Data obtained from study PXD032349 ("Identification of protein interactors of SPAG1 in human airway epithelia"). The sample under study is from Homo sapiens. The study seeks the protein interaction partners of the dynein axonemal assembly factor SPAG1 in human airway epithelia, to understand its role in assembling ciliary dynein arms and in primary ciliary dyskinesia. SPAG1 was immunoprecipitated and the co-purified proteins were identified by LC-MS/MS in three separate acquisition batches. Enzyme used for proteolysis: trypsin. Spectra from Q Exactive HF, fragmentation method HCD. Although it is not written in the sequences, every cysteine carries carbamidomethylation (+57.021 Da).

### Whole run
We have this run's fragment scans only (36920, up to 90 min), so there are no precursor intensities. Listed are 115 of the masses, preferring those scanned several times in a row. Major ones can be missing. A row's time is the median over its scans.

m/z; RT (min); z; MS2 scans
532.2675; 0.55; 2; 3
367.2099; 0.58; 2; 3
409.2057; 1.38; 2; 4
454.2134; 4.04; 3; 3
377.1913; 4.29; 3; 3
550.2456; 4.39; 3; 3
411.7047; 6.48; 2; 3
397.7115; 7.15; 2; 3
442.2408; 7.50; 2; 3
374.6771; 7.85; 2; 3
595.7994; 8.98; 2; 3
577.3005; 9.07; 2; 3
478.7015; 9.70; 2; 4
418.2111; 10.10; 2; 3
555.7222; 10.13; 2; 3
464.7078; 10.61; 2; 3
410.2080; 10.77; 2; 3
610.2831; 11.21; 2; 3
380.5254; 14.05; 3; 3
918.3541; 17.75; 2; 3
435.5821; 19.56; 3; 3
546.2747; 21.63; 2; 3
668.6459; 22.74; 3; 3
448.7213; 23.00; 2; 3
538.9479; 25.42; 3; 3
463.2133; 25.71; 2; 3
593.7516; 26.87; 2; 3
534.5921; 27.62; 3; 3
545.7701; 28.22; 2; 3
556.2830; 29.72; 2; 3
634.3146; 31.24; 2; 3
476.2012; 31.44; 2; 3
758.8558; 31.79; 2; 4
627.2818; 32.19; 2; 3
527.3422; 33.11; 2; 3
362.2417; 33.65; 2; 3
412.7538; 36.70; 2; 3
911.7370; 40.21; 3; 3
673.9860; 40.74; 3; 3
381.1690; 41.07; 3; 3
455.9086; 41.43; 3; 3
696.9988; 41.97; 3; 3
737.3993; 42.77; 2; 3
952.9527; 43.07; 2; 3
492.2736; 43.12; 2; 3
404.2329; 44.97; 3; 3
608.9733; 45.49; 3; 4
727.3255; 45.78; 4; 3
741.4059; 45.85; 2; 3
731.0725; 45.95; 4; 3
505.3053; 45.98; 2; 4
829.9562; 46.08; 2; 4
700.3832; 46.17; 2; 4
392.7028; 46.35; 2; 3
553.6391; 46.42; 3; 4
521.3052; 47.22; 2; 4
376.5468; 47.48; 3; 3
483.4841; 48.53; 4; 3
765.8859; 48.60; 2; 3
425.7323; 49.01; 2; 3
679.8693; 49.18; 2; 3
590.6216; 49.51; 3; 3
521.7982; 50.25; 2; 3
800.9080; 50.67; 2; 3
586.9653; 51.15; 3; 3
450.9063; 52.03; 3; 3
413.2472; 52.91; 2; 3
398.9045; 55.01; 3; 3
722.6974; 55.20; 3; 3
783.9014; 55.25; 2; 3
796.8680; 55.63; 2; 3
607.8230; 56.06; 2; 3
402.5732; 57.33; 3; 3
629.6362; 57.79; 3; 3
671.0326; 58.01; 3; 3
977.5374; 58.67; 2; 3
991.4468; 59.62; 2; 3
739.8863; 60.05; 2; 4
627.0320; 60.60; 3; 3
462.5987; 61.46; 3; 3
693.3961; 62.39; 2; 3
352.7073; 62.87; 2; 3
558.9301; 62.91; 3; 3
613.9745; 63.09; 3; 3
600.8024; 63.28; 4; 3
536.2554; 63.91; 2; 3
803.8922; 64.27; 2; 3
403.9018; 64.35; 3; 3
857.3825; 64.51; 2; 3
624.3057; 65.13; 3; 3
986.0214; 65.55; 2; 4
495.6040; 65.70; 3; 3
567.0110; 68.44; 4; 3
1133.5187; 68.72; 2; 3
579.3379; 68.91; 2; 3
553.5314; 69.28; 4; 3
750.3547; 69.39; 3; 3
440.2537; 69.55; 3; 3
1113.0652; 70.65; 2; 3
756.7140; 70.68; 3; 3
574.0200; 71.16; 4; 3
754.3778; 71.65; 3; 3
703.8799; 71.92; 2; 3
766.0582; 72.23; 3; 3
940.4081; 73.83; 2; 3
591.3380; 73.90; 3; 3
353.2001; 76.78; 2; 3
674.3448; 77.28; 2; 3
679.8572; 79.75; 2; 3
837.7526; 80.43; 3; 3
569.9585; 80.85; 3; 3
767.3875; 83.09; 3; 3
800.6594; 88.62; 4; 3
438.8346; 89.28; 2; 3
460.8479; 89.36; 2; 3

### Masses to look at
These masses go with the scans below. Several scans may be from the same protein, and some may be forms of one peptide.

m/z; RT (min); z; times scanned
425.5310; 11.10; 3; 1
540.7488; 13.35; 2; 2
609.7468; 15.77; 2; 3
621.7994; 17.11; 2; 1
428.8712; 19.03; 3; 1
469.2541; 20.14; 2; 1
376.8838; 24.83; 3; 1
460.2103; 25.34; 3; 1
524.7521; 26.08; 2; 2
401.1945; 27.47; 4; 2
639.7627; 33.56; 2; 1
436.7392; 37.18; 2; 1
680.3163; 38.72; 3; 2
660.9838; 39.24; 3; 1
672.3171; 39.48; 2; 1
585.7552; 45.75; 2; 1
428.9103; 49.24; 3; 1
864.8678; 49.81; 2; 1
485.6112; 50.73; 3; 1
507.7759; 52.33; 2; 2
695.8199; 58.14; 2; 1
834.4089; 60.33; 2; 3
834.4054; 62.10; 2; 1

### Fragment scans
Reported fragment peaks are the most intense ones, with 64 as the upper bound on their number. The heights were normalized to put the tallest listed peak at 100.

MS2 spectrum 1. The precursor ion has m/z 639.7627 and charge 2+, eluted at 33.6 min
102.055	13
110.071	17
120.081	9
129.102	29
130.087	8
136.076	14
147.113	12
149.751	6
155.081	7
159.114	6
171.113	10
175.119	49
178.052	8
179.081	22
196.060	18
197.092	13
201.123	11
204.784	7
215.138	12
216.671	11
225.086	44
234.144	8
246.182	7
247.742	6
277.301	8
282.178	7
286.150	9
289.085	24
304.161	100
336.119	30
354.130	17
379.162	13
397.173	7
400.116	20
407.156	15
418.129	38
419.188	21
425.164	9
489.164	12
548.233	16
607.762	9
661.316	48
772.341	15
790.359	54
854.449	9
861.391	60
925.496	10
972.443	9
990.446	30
Possible identities:
  [Formyl]-EMEAELEDER	good
Peak labels: 102.055 [imm E], 175.119 [y1], 286.150 [y2-H2O], 289.085 [b2], 304.161 [y2], 400.116 [b3-H2O], 418.129 [b3], 419.188 [y3], 489.164 [b4], 548.233 [y4], 661.316 [y5], 772.341 [y6-H2O], 790.359 [y6], 861.391 [y7], 990.446 [y8]

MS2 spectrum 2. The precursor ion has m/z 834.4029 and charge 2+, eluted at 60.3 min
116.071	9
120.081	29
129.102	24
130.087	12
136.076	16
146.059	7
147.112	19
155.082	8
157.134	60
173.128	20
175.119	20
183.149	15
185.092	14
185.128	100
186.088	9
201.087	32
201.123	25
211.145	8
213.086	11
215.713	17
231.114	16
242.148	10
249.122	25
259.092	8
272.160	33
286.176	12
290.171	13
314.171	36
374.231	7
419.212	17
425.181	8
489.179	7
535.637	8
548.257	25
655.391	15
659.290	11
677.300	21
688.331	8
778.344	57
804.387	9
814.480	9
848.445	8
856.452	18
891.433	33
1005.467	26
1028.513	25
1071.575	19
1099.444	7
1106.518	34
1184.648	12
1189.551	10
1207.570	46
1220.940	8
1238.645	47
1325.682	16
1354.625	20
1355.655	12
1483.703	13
Possible identities:
  IAEFTTNLTEEEE[Methyl]K	good
Peak labels: 120.081 [imm F], 129.102 [y1-H2O], 130.087 [y1-NH3], 147.112 [y1], 157.134 [a2], 185.128 [b2], 201.087 [int AE], 231.114 [int FT-H2O], 249.122 [int FT], 259.092 [int EE], 272.160 [y2-H2O], 286.176 [a3], 290.171 [y2], 314.171 [b3], 419.212 [y3], 489.179 [int TEEE], 548.257 [y4], 659.290 [y5-H2O], 677.300 [y5], 778.344 [y6], 891.433 [y7], 1005.467 [y8], 1106.518 [y9], 1189.551 [y10-H2O], 1207.570 [y10], 1354.625 [y11]

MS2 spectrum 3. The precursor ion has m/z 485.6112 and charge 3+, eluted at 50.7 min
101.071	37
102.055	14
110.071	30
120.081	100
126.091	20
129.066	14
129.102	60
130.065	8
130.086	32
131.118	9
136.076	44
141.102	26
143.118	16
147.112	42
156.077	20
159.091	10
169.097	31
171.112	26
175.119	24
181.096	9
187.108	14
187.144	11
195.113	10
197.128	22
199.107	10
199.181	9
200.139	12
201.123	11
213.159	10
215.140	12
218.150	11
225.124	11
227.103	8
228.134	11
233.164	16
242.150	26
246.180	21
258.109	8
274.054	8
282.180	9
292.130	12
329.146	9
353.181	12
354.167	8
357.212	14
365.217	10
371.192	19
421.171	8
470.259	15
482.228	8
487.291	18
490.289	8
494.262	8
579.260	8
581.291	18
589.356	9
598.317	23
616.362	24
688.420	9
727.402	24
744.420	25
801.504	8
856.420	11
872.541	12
Possible identities:
  [Acetyl]-KVEAQLQELQVK	good
Peak labels: 101.071 [imm Q], 102.055 [imm E], 129.102 [y1-H2O], 130.086 [y1-NH3], 143.118 [a1], 147.112 [y1], 171.112 [b1], 246.180 [y2], 329.146 [int EAQ], 353.181 [int LQE-H2O], 357.212 [y3-NH3], 371.192 [int LQE], 470.259 [b4], 581.291 [b5-NH3], 598.317 [b5], 616.362 [y5], 727.402 [y6-NH3], 744.420 [y6]

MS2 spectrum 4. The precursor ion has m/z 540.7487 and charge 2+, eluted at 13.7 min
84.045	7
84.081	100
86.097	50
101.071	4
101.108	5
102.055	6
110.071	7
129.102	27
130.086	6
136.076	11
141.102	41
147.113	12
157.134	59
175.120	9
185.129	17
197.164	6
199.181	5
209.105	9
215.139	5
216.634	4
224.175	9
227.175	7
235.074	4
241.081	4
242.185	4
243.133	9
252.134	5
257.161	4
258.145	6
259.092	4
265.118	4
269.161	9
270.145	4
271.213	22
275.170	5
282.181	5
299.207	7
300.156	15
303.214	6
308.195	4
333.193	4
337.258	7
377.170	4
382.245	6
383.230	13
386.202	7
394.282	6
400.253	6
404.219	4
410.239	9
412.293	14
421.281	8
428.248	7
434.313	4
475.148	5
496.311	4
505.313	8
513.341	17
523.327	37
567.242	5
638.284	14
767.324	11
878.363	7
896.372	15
Possible identities:
  ALEEAM[Dioxidation]EQK	good
Peak labels: 84.045 [imm E-H2O], 84.081 [imm K-NH3], 86.097 [imm L/I], 101.071 [imm Q], 101.108 [imm K], 102.055 [imm E], 129.102 [y1-H2O], 130.086 [y1-NH3], 147.113 [y1], 157.134 [a2], 185.129 [b2], 257.161 [y2-H2O], 258.145 [y2-NH3], 275.170 [y2], 386.202 [y3-H2O], 404.219 [y3], 567.242 [y4], 638.284 [y5], 767.324 [y6], 878.363 [y7-H2O], 896.372 [y7]

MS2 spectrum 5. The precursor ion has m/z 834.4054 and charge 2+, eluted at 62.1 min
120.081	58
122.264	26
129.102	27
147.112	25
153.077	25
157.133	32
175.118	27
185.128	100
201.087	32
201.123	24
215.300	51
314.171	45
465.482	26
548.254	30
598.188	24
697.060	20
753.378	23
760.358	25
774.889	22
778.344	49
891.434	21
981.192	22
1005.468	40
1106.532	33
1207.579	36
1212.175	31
Possible identities:
  IAEFTTNLTEE[Methyl]EEK	speculative
  IAEFTTNLTEEE[Methyl]EK	speculative
  IAEFTTNLTEEEE[Methyl]K	speculative
Peak labels, assuming the first: 120.081 [imm F], 129.102 [y1-H2O], 147.112 [y1], 157.133 [a2], 185.128 [b2], 201.087 [int AE], 314.171 [b3], 548.254 [y4], 760.358 [b7-NH3], 778.344 [y6], 891.434 [y7], 1005.468 [y8], 1106.532 [y9], 1207.579 [y10]

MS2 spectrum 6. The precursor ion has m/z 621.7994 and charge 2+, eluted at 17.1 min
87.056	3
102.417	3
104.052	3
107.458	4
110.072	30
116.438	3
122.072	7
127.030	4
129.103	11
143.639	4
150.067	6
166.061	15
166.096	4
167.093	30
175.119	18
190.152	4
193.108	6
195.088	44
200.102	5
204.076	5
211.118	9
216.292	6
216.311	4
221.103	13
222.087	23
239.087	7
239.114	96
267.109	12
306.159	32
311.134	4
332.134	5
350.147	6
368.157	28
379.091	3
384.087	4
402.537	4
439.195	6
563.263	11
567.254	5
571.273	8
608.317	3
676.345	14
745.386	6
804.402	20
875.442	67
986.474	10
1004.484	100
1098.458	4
Possible identities:
  THEAQIQEMR	firm
Peak labels: 104.052 [imm M], 110.072 [imm H], 175.119 [y1], 200.102 [int AQ], 211.118 [a2], 221.103 [b2-H2O], 239.114 [b2], 267.109 [int HE], 306.159 [y2], 350.147 [b3-H2O], 368.157 [b3], 439.195 [b4], 563.263 [y4], 567.254 [b5], 571.273 [y9++], 676.345 [y5], 804.402 [y6], 875.442 [y7], 986.474 [y8-H2O], 1004.484 [y8]

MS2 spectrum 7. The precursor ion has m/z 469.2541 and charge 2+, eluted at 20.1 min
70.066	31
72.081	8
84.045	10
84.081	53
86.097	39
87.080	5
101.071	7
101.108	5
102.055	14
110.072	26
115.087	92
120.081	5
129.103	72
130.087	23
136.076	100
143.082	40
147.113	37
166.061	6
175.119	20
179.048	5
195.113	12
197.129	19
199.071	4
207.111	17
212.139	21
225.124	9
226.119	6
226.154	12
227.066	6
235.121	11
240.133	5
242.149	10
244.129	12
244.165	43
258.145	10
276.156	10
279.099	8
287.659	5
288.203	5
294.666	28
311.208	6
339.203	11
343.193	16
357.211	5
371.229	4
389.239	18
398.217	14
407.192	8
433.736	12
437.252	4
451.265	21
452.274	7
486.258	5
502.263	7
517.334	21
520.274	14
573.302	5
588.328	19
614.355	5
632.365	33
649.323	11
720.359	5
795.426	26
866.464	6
Possible identities:
  AAYDKLEK	firm
Peak labels: 84.045 [imm E-H2O], 84.081 [imm K-NH3], 86.097 [imm L/I], 101.108 [imm K], 102.055 [imm E], 115.087 [a2], 129.103 [y1-H2O], 130.087 [y1-NH3], 136.076 [imm Y], 143.082 [b2], 147.113 [y1], 244.129 [int DK], 258.145 [y2-H2O], 276.156 [y2], 279.099 [int YD], 357.211 [int DKL], 371.229 [y3-H2O], 389.239 [y3], 398.217 [y6++], 407.192 [int YDK], 433.736 [y7++], 486.258 [int DKLE], 517.334 [y4], 520.274 [int YDKL], 614.355 [y5-H2O], 632.365 [y5], 795.426 [y6], 866.464 [y7]

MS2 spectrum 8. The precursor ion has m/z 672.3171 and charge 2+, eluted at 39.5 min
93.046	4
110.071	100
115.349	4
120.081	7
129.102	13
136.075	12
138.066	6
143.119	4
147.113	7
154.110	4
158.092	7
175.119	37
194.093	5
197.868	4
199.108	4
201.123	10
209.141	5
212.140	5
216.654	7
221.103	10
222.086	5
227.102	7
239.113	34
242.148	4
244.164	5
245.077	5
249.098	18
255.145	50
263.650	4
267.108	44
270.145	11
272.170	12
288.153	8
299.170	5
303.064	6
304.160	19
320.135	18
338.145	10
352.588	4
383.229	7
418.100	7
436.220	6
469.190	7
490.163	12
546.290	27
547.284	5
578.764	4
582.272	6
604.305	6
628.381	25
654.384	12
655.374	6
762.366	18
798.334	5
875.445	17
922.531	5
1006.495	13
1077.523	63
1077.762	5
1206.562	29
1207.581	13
Possible identities:
  HEAMITDLEER	firm
Peak labels: 110.071 [imm H], 158.092 [y1-NH3], 175.119 [y1], 239.113 [a2], 249.098 [b2-H2O], 267.108 [b2], 304.160 [y2], 320.135 [b3-H2O], 338.145 [b3], 469.190 [b4], 546.290 [y4], 582.272 [b5], 762.366 [y6], 798.334 [b7], 875.445 [y7], 1006.495 [y8], 1077.523 [y9], 1206.562 [y10]

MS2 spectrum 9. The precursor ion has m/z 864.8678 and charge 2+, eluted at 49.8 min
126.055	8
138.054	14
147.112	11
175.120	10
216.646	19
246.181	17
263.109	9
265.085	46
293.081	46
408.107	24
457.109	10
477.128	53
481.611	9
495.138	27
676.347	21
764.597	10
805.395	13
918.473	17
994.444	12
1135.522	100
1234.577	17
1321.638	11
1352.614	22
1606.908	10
Possible identities:
  M[Dioxidation]EDSVGCLETAEEVK	good
Peak labels: 147.112 [y1], 246.181 [y2], 265.085 [a2], 293.081 [b2], 408.107 [b3], 477.128 [b4-H2O], 495.138 [b4], 676.347 [y6], 805.395 [y7], 918.473 [y8], 1135.522 [y10], 1234.577 [y11], 1321.638 [y12]

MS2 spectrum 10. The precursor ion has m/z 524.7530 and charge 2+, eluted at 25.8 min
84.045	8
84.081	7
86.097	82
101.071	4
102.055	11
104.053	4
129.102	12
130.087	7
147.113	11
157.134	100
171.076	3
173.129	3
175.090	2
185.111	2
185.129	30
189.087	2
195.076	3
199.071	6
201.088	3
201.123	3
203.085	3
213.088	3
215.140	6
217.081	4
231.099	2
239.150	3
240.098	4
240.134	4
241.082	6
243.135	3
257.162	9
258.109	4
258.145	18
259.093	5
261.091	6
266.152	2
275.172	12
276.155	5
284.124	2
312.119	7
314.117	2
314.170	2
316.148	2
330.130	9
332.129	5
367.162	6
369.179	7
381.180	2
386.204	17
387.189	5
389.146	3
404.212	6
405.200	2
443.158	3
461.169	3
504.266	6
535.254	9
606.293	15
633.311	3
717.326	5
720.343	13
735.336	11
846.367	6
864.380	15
Compared with scan 4, this peptide measures about 31.99 Da lighter. The peaks in common include scan 4's b2, y1, y2 and y3. Moved by the same mass: scan 4's y4 to 535.254, y5 to 606.293, y6 to 735.336, y7 to 864.380.
Possible identities:
  ALEEAMEQK	firm
Peak labels: 84.045 [imm E-H2O], 84.081 [imm K-NH3], 86.097 [imm L/I], 101.071 [imm Q], 102.055 [imm E], 104.053 [imm M], 129.102 [y1-H2O], 130.087 [y1-NH3], 147.113 [y1], 157.134 [a2], 175.090 [int AM-CO], 185.129 [b2], 201.088 [int EA], 203.085 [int AM], 215.140 [int LE-CO], 231.099 [int EE-CO], 240.098 [int EQ-H2O], 241.082 [int EE-H2O], 243.135 [int LE], 257.162 [y2-H2O], 258.109 [int EQ], 258.145 [y2-NH3], 259.093 [int EE], 261.091 [int ME], 275.172 [y2], 312.119 [int EEA-H2O], 314.117 [int EAM-H2O], 314.170 [b3], 330.130 [int EEA], 332.129 [int EAM], 386.204 [y3-H2O], 387.189 [y3-NH3], 389.146 [int MEQ], 404.212 [y3], 461.169 [int EEAM], 535.254 [y4], 606.293 [y5], 717.326 [y6-H2O], 735.336 [y6], 846.367 [y7-H2O], 864.380 [y7]

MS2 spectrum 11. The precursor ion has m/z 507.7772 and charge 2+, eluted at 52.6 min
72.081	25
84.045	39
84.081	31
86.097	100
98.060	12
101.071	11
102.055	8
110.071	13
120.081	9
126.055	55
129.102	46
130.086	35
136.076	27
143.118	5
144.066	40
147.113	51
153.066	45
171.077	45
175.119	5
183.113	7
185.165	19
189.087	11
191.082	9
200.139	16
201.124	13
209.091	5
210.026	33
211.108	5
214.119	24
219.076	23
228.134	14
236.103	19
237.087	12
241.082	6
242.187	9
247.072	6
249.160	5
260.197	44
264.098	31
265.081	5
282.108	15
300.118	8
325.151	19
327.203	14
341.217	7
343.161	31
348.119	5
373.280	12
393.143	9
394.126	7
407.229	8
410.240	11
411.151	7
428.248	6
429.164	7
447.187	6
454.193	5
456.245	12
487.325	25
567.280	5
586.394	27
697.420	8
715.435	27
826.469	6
Possible identities:
  [Acetyl]-EQEVNILK	good
Peak labels: 72.081 [imm V], 84.045 [imm E-H2O], 84.081 [imm K-NH3], 86.097 [imm L/I], 101.071 [imm Q], 102.055 [imm E], 129.102 [y1-H2O], 130.086 [y1-NH3], 144.066 [a1], 147.113 [y1], 242.187 [y2-H2O], 260.197 [y2], 282.108 [b2-H2O], 300.118 [b2], 325.151 [int EVN-H2O], 327.203 [int VNI], 341.217 [int NIL], 343.161 [int EVN], 373.280 [y3], 411.151 [b3-H2O], 429.164 [b3], 456.245 [int EVNI], 487.325 [y4], 586.394 [y5], 697.420 [y6-H2O], 715.435 [y6], 826.469 [y7-NH3]

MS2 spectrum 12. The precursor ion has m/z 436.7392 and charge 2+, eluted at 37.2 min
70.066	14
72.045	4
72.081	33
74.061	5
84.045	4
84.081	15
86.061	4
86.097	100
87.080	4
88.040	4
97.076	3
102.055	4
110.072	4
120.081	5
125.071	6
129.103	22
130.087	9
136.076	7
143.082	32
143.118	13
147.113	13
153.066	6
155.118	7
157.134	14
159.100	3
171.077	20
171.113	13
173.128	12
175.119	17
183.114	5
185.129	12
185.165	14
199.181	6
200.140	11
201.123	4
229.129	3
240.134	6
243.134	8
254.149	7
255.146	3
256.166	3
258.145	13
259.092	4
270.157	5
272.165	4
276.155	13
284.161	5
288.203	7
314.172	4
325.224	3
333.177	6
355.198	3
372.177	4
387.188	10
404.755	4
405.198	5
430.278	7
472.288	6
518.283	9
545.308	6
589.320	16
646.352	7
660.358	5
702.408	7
Possible identities:
  [Acetyl]-GALALEEK	good
Peak labels: 72.045 [a1], 84.045 [imm E-H2O], 84.081 [imm K-NH3], 86.097 [imm L/I], 102.055 [imm E], 129.103 [y1-H2O], 130.087 [y1-NH3], 143.082 [a2], 147.113 [y1], 153.066 [b2-H2O], 157.134 [int AL-CO], 171.077 [b2], 185.129 [int AL], 243.134 [int LE], 256.166 [a3], 258.145 [y2-H2O], 259.092 [int EE], 276.155 [y2], 284.161 [b3], 314.172 [int ALE], 355.198 [b4], 372.177 [int LEE], 387.188 [y3-H2O], 405.198 [y3], 518.283 [y4], 589.320 [y5], 702.408 [y6]

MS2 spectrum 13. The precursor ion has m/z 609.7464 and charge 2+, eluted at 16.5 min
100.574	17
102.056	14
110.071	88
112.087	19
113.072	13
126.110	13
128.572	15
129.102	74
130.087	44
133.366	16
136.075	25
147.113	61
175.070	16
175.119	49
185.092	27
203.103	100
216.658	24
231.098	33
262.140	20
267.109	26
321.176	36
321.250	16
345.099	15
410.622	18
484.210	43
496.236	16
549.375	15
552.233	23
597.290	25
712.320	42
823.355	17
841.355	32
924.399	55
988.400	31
Possible identities:
  TEM[Oxidation]EDLM[Dioxidation]SSK	good
Peak labels: 102.056 [imm E], 129.102 [y1-H2O], 130.087 [y1-NH3], 147.113 [y1], 175.070 [int SS], 203.103 [a2], 231.098 [b2], 321.176 [y3], 484.210 [y4], 597.290 [y5], 712.320 [y6], 823.355 [y7-H2O], 841.355 [y7], 924.399 [y8-CH4SO], 988.400 [y8]

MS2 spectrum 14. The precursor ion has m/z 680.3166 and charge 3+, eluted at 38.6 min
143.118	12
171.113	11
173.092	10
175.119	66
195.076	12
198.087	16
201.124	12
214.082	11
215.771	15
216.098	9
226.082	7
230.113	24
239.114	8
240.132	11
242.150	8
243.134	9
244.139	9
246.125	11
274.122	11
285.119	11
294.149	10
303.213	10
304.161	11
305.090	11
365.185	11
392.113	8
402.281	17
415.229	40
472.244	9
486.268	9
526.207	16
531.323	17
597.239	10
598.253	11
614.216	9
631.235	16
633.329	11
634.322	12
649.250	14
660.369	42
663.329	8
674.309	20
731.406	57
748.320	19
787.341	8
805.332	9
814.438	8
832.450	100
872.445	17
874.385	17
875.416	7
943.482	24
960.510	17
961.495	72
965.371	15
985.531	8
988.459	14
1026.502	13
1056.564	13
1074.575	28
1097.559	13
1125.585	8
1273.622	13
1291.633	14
Possible identities:
  [Acetyl]-KM[Oxidation]EDSVGCLETAEEVKR	good
Peak labels: 143.118 [a1], 171.113 [b1], 173.092 [int TA], 175.119 [y1], 243.134 [int LE], 246.125 [int CL-CO], 274.122 [int CL], 303.213 [y2], 392.113 [int M[Oxidation]ED], 402.281 [y3], 472.244 [y8-H2O++], 531.323 [y4], 631.235 [b5-H2O], 649.250 [b5], 660.369 [y5], 674.309 [prec-H2O+++], 731.406 [y6], 748.320 [b6], 805.332 [b7], 814.438 [y7-H2O], 832.450 [y7], 943.482 [y8-H2O], 961.495 [y8], 965.371 [b8], 1056.564 [y9-H2O], 1074.575 [y9], 1273.622 [y11-H2O], 1291.633 [y11]

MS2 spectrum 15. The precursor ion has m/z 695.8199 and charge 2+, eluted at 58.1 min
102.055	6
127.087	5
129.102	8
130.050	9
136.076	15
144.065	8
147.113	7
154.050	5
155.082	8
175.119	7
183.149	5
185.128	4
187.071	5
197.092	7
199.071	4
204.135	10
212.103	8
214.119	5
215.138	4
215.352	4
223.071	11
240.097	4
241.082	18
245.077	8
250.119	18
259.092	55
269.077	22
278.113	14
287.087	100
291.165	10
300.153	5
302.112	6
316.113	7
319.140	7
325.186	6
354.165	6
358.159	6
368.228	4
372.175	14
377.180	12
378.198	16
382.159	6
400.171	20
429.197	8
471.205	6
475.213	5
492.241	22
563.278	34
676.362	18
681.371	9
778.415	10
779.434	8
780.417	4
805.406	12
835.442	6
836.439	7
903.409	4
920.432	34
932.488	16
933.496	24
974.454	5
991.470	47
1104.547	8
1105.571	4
Possible identities:
  [Acetyl]-DELADEIANSSGK	fair
Peak labels: 102.055 [imm E], 129.102 [y1-H2O], 130.050 [a1], 147.113 [y1], 185.128 [int LA], 187.071 [int AD], 204.135 [y2], 245.077 [int DE], 259.092 [a2], 269.077 [b2-H2O], 287.087 [b2], 291.165 [y3], 300.153 [int LAD], 316.113 [int ADE], 358.159 [int DEI], 372.175 [a3], 378.198 [y4], 382.159 [b3-H2O], 400.171 [b3], 429.197 [int ELAD], 471.205 [b4], 475.213 [y5-NH3], 492.241 [y5], 563.278 [y6], 676.362 [y7], 805.406 [y8], 903.409 [y9-NH3], 920.432 [y9], 991.470 [y10], 1104.547 [y11]

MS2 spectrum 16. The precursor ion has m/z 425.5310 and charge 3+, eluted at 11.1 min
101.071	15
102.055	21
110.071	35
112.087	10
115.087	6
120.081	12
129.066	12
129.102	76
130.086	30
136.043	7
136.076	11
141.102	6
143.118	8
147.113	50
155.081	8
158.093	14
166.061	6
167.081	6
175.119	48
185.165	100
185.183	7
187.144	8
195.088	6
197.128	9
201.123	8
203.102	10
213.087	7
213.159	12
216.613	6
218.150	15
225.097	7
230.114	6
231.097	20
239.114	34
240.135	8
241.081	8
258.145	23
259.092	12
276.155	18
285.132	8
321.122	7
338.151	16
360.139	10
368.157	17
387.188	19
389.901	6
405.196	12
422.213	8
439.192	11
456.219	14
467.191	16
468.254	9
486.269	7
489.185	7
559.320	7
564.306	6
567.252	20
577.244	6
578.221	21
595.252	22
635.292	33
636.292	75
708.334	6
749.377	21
Against scan 6, the neutral mass is about 31.99 Da heavier. The peaks in common include scan 6's b2, b3, b4, b5 and y1. Shifted by that mass: scan 6's y2 to 338.151, y4 to 595.252, y5 to 708.334.
Possible identities:
  THEAQIQEM[Dioxidation]R	good
Peak labels: 101.071 [imm Q], 102.055 [imm E], 110.071 [imm H], 112.087 [imm R-NH3], 158.093 [y1-NH3], 175.119 [y1], 225.097 [y3-H2O++], 239.114 [b2], 321.122 [y2-NH3], 338.151 [y2], 368.157 [b3], 439.192 [b4], 467.191 [y3], 567.252 [b5], 577.244 [y4-H2O], 578.221 [y4-NH3], 595.252 [y4], 708.334 [y5]

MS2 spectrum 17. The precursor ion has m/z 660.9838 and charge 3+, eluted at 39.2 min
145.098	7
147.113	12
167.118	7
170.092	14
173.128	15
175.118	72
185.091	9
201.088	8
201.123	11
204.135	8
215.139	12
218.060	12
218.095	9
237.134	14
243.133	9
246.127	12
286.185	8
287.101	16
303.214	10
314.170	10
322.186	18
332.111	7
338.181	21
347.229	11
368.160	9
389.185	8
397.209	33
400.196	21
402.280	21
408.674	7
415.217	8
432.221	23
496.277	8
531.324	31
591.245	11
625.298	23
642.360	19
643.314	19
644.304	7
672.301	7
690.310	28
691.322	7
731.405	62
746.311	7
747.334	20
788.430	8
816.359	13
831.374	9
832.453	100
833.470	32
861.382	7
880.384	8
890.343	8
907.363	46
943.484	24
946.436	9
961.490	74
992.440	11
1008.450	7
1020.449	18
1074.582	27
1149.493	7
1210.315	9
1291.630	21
Compared with scan 14, this peptide measures about 58.00 Da lighter. The peaks in common include that scan's y2, y3, y4, y6, y7, y8, y9 and y11. Shifted by that mass: scan 14's b5 to 591.245, b6 to 690.310, b7 to 747.334, b8 to 907.363.
Possible identities:
  KMEDSVGCLETAEEVKR	firm
Peak labels: 175.118 [y1], 201.088 [int AE], 215.139 [int LE-CO], 218.060 [int GC], 243.133 [int LE], 286.185 [y2-NH3], 303.214 [y2], 332.111 [int EDS], 389.185 [b3], 402.280 [y3], 415.217 [int LETA], 531.324 [y4], 591.245 [b5], 642.360 [y5-H2O], 672.301 [b6-H2O], 690.310 [b6], 731.405 [y6], 747.334 [b7], 832.453 [y7], 890.343 [b8-NH3], 907.363 [b8], 943.484 [y8-H2O], 961.490 [y8], 1020.449 [b9], 1074.582 [y9], 1149.493 [b10], 1291.630 [y11]

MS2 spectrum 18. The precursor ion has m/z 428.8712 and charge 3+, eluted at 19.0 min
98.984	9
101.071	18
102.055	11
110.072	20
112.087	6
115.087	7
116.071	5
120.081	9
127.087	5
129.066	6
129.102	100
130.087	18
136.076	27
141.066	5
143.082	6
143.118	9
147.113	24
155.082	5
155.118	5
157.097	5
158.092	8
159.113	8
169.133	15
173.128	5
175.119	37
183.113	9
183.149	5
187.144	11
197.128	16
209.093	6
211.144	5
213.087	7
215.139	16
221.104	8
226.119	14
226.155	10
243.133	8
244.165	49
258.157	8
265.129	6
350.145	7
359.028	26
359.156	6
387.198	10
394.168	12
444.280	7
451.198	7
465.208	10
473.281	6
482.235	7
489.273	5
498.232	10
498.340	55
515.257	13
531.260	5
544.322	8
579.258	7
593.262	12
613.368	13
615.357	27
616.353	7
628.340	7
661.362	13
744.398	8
Possible identities:
  [Delta:H(2)C(2)]-THEAQIQEM[Oxidation]R	good
Peak labels: 101.071 [imm Q], 102.055 [imm E], 110.072 [imm H], 112.087 [imm R-NH3], 158.092 [y1-NH3], 175.119 [y1], 258.157 [y2-CH4SO], 265.129 [b2], 387.198 [y3-CH4SO], 394.168 [b3], 451.198 [y3], 465.208 [b4], 482.235 [b8++], 515.257 [y4-CH4SO], 579.258 [y4], 593.262 [b5], 628.340 [y5-CH4SO]

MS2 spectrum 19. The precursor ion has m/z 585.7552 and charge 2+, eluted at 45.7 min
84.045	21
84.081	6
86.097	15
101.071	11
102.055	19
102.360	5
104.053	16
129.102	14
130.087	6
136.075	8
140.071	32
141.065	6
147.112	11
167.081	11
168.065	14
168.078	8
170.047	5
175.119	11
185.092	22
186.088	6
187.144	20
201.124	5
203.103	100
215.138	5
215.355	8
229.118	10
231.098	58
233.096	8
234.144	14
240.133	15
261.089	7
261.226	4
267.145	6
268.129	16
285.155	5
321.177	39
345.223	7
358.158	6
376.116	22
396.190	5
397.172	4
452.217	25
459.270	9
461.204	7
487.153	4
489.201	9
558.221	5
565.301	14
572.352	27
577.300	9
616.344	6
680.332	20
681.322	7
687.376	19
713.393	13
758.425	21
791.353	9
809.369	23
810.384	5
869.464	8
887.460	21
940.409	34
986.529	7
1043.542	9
Relative to scan 13, the neutral mass is about 47.98 Da lighter. The peaks in common include that scan's b2, y1 and y3. Shifted by that mass: scan 13's y8 to 940.409.
Possible identities:
  TEMEDLMSSK	firm
Peak labels: 84.045 [imm E-H2O], 84.081 [imm K-NH3], 86.097 [imm L/I], 102.055 [imm E], 104.053 [imm M], 129.102 [y1-H2O], 130.087 [y1-NH3], 147.112 [y1], 201.124 [int DL-CO], 203.103 [a2], 229.118 [int DL], 231.098 [b2], 233.096 [int EM-CO], 234.144 [y2], 261.089 [int EM], 321.177 [y3], 358.158 [int EDL], 376.116 [int MED], 452.217 [y4], 489.201 [int MEDL], 565.301 [y5], 680.332 [y6], 791.353 [y7-H2O], 809.369 [y7], 940.409 [y8]

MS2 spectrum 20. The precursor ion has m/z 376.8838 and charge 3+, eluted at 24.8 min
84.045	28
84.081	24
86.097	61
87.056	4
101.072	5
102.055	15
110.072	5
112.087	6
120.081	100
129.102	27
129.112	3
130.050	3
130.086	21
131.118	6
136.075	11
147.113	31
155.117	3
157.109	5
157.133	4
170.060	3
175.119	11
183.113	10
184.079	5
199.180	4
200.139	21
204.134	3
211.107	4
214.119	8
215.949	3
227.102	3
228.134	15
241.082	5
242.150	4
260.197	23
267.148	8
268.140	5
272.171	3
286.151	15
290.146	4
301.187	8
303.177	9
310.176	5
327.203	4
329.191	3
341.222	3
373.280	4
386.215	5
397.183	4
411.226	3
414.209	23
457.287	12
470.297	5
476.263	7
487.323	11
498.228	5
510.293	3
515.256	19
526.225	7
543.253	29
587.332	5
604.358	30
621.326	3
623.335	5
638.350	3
Compared with scan 11, the neutral mass is about 114.09 Da heavier. Shared peaks include that scan's y1, y2, y3 and y4. Moved by the same mass: scan 11's b2 to 414.209 (b3 here), b3 to 543.253 (b4 here).
Possible identities:
  REQEVNILK	firm
Peak labels: 84.045 [imm E-H2O], 84.081 [imm K-NH3], 86.097 [imm L/I], 87.056 [imm N], 101.072 [imm Q], 102.055 [imm E], 112.087 [imm R-NH3], 129.102 [y1-H2O], 129.112 [a1], 130.086 [y1-NH3], 147.113 [y1], 260.197 [y2], 268.140 [b2-H2O], 286.151 [b2], 327.203 [int VNI], 373.280 [y3], 386.215 [a3], 397.183 [b3-NH3], 414.209 [b3], 470.297 [y4-NH3], 487.323 [y4], 515.256 [a4], 526.225 [b4-NH3], 543.253 [b4]

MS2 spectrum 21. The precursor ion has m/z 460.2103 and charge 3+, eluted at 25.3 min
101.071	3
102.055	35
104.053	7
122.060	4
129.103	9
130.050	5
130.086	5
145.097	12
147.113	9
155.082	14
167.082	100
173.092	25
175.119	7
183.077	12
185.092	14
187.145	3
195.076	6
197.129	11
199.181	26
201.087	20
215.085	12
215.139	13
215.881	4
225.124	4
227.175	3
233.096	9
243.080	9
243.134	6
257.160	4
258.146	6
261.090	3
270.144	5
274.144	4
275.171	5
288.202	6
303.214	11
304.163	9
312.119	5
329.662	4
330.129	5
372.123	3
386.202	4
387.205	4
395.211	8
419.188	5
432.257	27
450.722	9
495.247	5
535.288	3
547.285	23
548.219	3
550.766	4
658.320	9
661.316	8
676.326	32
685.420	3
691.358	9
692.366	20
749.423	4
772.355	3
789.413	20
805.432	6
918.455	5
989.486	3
Possible identities:
  EMEAELEDERK	firm
Peak labels: 102.055 [a1], 104.053 [imm M], 129.103 [y1-H2O], 130.086 [y1-NH3], 147.113 [y1], 233.096 [a2], 243.080 [b2-H2O], 261.090 [b2], 274.144 [y4++], 303.214 [y2], 312.119 [int EAE-H2O], 329.662 [y5-H2O++], 330.129 [int EAE], 372.123 [b3-H2O], 386.202 [y6-H2O++], 395.211 [y6++], 432.257 [y3], 450.722 [y7-H2O++], 495.247 [y8++], 547.285 [y4], 550.766 [y9-H2O++], 658.320 [y5-H2O], 676.326 [y5], 789.413 [y6], 918.455 [y7], 989.486 [y8]

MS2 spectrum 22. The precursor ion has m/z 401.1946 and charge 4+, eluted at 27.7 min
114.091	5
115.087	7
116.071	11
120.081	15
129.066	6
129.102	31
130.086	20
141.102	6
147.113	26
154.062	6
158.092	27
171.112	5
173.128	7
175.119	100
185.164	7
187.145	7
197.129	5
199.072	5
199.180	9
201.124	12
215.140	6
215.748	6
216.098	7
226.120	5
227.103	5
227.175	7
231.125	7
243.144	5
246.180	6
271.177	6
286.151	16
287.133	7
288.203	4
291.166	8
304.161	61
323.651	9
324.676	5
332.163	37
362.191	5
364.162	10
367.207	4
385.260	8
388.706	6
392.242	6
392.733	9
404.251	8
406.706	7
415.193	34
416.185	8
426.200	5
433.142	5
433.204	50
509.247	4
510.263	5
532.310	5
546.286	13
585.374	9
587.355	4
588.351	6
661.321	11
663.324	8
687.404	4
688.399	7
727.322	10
Against scan 8, this peptide measures about 258.13 Da heavier. Recurring here: scan 8's y1, y2 and y4. Moved by the same mass: that scan's b4 to 727.322 (b6 here).
Possible identities:
  NKHEAM[Oxidation]ITDLEER	firm
Peak labels: 158.092 [y1-NH3], 175.119 [y1], 187.145 [int IT-CO], 197.129 [int IT-H2O], 215.140 [int IT], 226.120 [b2-NH3], 243.144 [b2], 286.151 [y2-H2O], 287.133 [y2-NH3], 304.161 [y2], 332.163 [int AM[Oxidation]I], 362.191 [b3-H2O], 364.162 [b6++], 415.193 [y3-H2O], 416.185 [y3-NH3], 433.204 [y3], 509.247 [b4], 546.286 [y4], 661.321 [y5], 663.324 [b6-CH4SO], 727.322 [b6]

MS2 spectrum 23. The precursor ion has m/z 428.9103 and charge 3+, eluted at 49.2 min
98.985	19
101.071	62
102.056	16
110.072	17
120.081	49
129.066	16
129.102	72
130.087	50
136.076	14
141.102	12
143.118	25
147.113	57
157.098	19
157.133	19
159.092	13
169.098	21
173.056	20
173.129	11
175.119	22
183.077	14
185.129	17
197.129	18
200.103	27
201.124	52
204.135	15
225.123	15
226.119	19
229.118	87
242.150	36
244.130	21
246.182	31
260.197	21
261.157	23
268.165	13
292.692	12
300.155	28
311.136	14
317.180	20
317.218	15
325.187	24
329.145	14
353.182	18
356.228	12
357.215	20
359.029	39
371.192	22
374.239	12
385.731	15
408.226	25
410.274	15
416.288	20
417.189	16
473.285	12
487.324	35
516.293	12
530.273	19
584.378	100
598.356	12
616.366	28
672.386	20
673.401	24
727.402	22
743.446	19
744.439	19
Relative to scan 3, this peptide measures about 170.10 Da lighter. Recurring here: scan 3's y1, y2 and y5. Shifted by that mass: that scan's b4 to 300.155 (b3 here).
Possible identities:
  VEAQLQELQVK	firm
Peak labels: 101.071 [imm Q], 102.056 [imm E], 129.102 [y1-H2O], 130.087 [y1-NH3], 147.113 [y1], 201.124 [a2], 229.118 [b2], 246.182 [y2], 300.155 [b3], 311.136 [int EAQ-H2O], 329.145 [int EAQ], 353.182 [int LQE-H2O], 356.228 [y3-H2O], 357.215 [y3-NH3], 371.192 [int LQE], 374.239 [y3], 487.324 [y4], 598.356 [y5-H2O], 616.366 [y5], 727.402 [y6-NH3]

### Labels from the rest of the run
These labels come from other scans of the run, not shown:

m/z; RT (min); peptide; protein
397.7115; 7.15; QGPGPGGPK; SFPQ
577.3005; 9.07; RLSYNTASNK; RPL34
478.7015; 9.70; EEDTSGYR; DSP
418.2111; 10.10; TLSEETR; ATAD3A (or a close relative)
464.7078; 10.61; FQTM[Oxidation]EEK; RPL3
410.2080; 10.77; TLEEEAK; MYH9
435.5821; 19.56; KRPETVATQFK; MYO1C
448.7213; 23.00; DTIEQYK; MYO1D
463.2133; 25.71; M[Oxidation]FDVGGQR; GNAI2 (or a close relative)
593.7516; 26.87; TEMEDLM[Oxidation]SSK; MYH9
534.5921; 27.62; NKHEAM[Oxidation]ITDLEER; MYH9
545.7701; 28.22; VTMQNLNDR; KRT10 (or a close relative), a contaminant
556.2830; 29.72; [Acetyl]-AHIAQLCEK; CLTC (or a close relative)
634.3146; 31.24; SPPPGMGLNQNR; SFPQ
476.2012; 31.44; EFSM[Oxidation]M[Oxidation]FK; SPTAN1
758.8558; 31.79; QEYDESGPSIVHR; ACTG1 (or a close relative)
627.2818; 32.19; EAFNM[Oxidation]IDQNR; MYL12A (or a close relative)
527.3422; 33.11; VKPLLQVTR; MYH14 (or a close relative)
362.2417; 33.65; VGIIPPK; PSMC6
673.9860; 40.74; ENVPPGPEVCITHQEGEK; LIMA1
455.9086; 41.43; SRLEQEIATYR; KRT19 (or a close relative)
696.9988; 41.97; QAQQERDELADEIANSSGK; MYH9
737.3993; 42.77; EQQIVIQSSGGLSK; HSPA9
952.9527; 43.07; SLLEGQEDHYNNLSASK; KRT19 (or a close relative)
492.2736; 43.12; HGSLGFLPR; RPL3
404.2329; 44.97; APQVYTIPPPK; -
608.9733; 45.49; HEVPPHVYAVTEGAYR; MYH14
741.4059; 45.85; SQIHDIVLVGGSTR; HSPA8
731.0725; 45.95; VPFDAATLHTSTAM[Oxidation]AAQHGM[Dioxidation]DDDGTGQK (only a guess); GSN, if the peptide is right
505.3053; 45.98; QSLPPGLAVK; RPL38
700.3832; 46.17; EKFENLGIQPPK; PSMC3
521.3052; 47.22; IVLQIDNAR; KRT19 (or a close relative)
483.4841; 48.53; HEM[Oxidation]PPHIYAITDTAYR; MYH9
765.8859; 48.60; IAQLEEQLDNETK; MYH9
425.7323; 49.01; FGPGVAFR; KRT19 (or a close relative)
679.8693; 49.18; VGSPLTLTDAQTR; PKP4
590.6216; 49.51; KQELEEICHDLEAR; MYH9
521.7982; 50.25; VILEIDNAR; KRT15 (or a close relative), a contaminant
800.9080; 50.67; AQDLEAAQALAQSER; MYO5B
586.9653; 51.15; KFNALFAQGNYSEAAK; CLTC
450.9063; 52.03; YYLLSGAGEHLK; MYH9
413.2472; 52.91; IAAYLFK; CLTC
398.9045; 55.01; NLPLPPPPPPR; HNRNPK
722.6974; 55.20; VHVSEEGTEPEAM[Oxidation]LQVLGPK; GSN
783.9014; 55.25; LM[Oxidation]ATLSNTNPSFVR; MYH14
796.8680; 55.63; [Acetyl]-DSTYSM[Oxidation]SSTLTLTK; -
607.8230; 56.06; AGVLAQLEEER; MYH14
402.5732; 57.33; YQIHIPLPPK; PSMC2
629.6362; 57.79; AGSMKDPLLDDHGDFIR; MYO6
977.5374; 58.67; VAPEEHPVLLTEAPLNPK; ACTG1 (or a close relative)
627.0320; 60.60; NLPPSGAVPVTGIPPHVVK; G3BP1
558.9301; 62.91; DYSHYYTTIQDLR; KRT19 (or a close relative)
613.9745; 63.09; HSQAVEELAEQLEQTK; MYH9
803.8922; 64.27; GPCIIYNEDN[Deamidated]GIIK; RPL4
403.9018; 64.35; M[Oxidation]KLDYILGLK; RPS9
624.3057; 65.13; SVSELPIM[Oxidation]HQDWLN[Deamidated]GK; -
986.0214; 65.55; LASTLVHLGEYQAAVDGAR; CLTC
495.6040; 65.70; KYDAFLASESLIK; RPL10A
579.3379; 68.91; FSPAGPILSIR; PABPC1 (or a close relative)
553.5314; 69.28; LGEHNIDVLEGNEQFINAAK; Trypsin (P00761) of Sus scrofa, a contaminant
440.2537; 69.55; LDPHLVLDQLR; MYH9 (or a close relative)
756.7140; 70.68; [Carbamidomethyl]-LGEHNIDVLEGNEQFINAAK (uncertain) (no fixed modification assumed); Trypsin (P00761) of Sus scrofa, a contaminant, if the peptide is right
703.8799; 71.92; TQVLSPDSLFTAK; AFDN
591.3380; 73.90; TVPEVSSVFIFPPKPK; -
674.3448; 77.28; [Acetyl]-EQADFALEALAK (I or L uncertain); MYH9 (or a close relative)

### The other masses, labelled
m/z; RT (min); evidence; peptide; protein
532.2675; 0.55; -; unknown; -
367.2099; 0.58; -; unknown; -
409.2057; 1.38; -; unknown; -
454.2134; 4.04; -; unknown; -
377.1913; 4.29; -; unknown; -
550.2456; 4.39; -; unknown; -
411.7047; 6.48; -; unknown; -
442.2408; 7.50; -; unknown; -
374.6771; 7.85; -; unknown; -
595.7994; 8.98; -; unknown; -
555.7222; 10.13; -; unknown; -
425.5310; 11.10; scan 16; THEAQIQEM[Dioxidation]R; MYH9
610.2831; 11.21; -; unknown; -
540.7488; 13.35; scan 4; ALEEAM[Dioxidation]EQK; MYH9
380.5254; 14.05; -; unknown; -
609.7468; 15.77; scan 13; TEM[Oxidation]EDLM[Dioxidation]SSK; MYH9
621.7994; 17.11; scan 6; THEAQIQEMR; MYH9
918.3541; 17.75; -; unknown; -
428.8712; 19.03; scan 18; [Delta:H(2)C(2)]-THEAQIQEM[Oxidation]R; MYH9
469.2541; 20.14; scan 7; AAYDKLEK; MYH9 (or a close relative)
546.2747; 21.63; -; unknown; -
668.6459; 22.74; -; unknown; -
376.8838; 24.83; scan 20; REQEVNILK; MYH9
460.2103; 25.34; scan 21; EMEAELEDERK; MYH9
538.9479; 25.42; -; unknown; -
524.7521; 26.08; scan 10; ALEEAMEQK; MYH9
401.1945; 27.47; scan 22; NKHEAM[Oxidation]ITDLEER; MYH9
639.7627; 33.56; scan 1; [Formyl]-EMEAELEDER; MYH9
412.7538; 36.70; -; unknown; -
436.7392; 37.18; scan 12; [Acetyl]-GALALEEK; MYH9
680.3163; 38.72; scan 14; [Acetyl]-KM[Oxidation]EDSVGCLETAEEVKR; MYH9
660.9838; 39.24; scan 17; KMEDSVGCLETAEEVKR; MYH9
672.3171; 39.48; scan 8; HEAMITDLEER; MYH9
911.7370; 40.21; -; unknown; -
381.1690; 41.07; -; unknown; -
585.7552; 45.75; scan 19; TEMEDLMSSK; MYH9
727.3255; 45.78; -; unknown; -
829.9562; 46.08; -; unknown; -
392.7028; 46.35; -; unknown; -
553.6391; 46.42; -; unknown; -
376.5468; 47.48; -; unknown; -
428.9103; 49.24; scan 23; VEAQLQELQVK; MYH9
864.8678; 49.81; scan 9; M[Dioxidation]EDSVGCLETAEEVK; MYH9
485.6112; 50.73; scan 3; [Acetyl]-KVEAQLQELQVK; MYH9
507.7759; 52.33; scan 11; [Acetyl]-EQEVNILK; MYH9
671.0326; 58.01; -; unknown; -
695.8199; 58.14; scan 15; [Acetyl]-DELADEIANSSGK (uncertain); MYH9, if the peptide is right
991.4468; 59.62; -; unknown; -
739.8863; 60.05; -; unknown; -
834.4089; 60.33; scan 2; IAEFTTNLTEEEE[Methyl]K; MYH9
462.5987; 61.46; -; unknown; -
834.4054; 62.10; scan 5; IAEFTTNLTEE[Methyl]EEK (site uncertain); MYH9
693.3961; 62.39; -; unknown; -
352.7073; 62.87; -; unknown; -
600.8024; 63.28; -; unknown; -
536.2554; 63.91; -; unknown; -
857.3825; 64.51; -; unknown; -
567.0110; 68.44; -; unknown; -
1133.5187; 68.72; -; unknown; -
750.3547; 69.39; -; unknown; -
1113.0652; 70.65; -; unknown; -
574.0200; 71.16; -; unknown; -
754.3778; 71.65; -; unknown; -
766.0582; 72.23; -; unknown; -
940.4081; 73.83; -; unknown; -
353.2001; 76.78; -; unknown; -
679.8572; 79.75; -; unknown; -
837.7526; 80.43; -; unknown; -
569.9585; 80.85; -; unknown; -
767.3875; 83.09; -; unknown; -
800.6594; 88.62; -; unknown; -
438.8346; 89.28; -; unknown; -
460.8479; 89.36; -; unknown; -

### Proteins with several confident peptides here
- Scans 1, 2, 3, 4, 5, 6, 7, 8, 9, 10, 11, 12, 13, 14, 16, 17, 18, 19, 20, 21, 22 and 23: 16 peptides of Myosin-9 (MYH9, P35579). These scans cover residues 1001-1014, 1023-1035, 1165-1173, 1182-1191, 1249-1260, 1372-1388, 1406-1413, 1484-1492, 1504-1513, 1593-1603 and 1717-1724 of its 1960 residues. 1 of the peptides could also come from a close relative. Scan 15 may belong here too.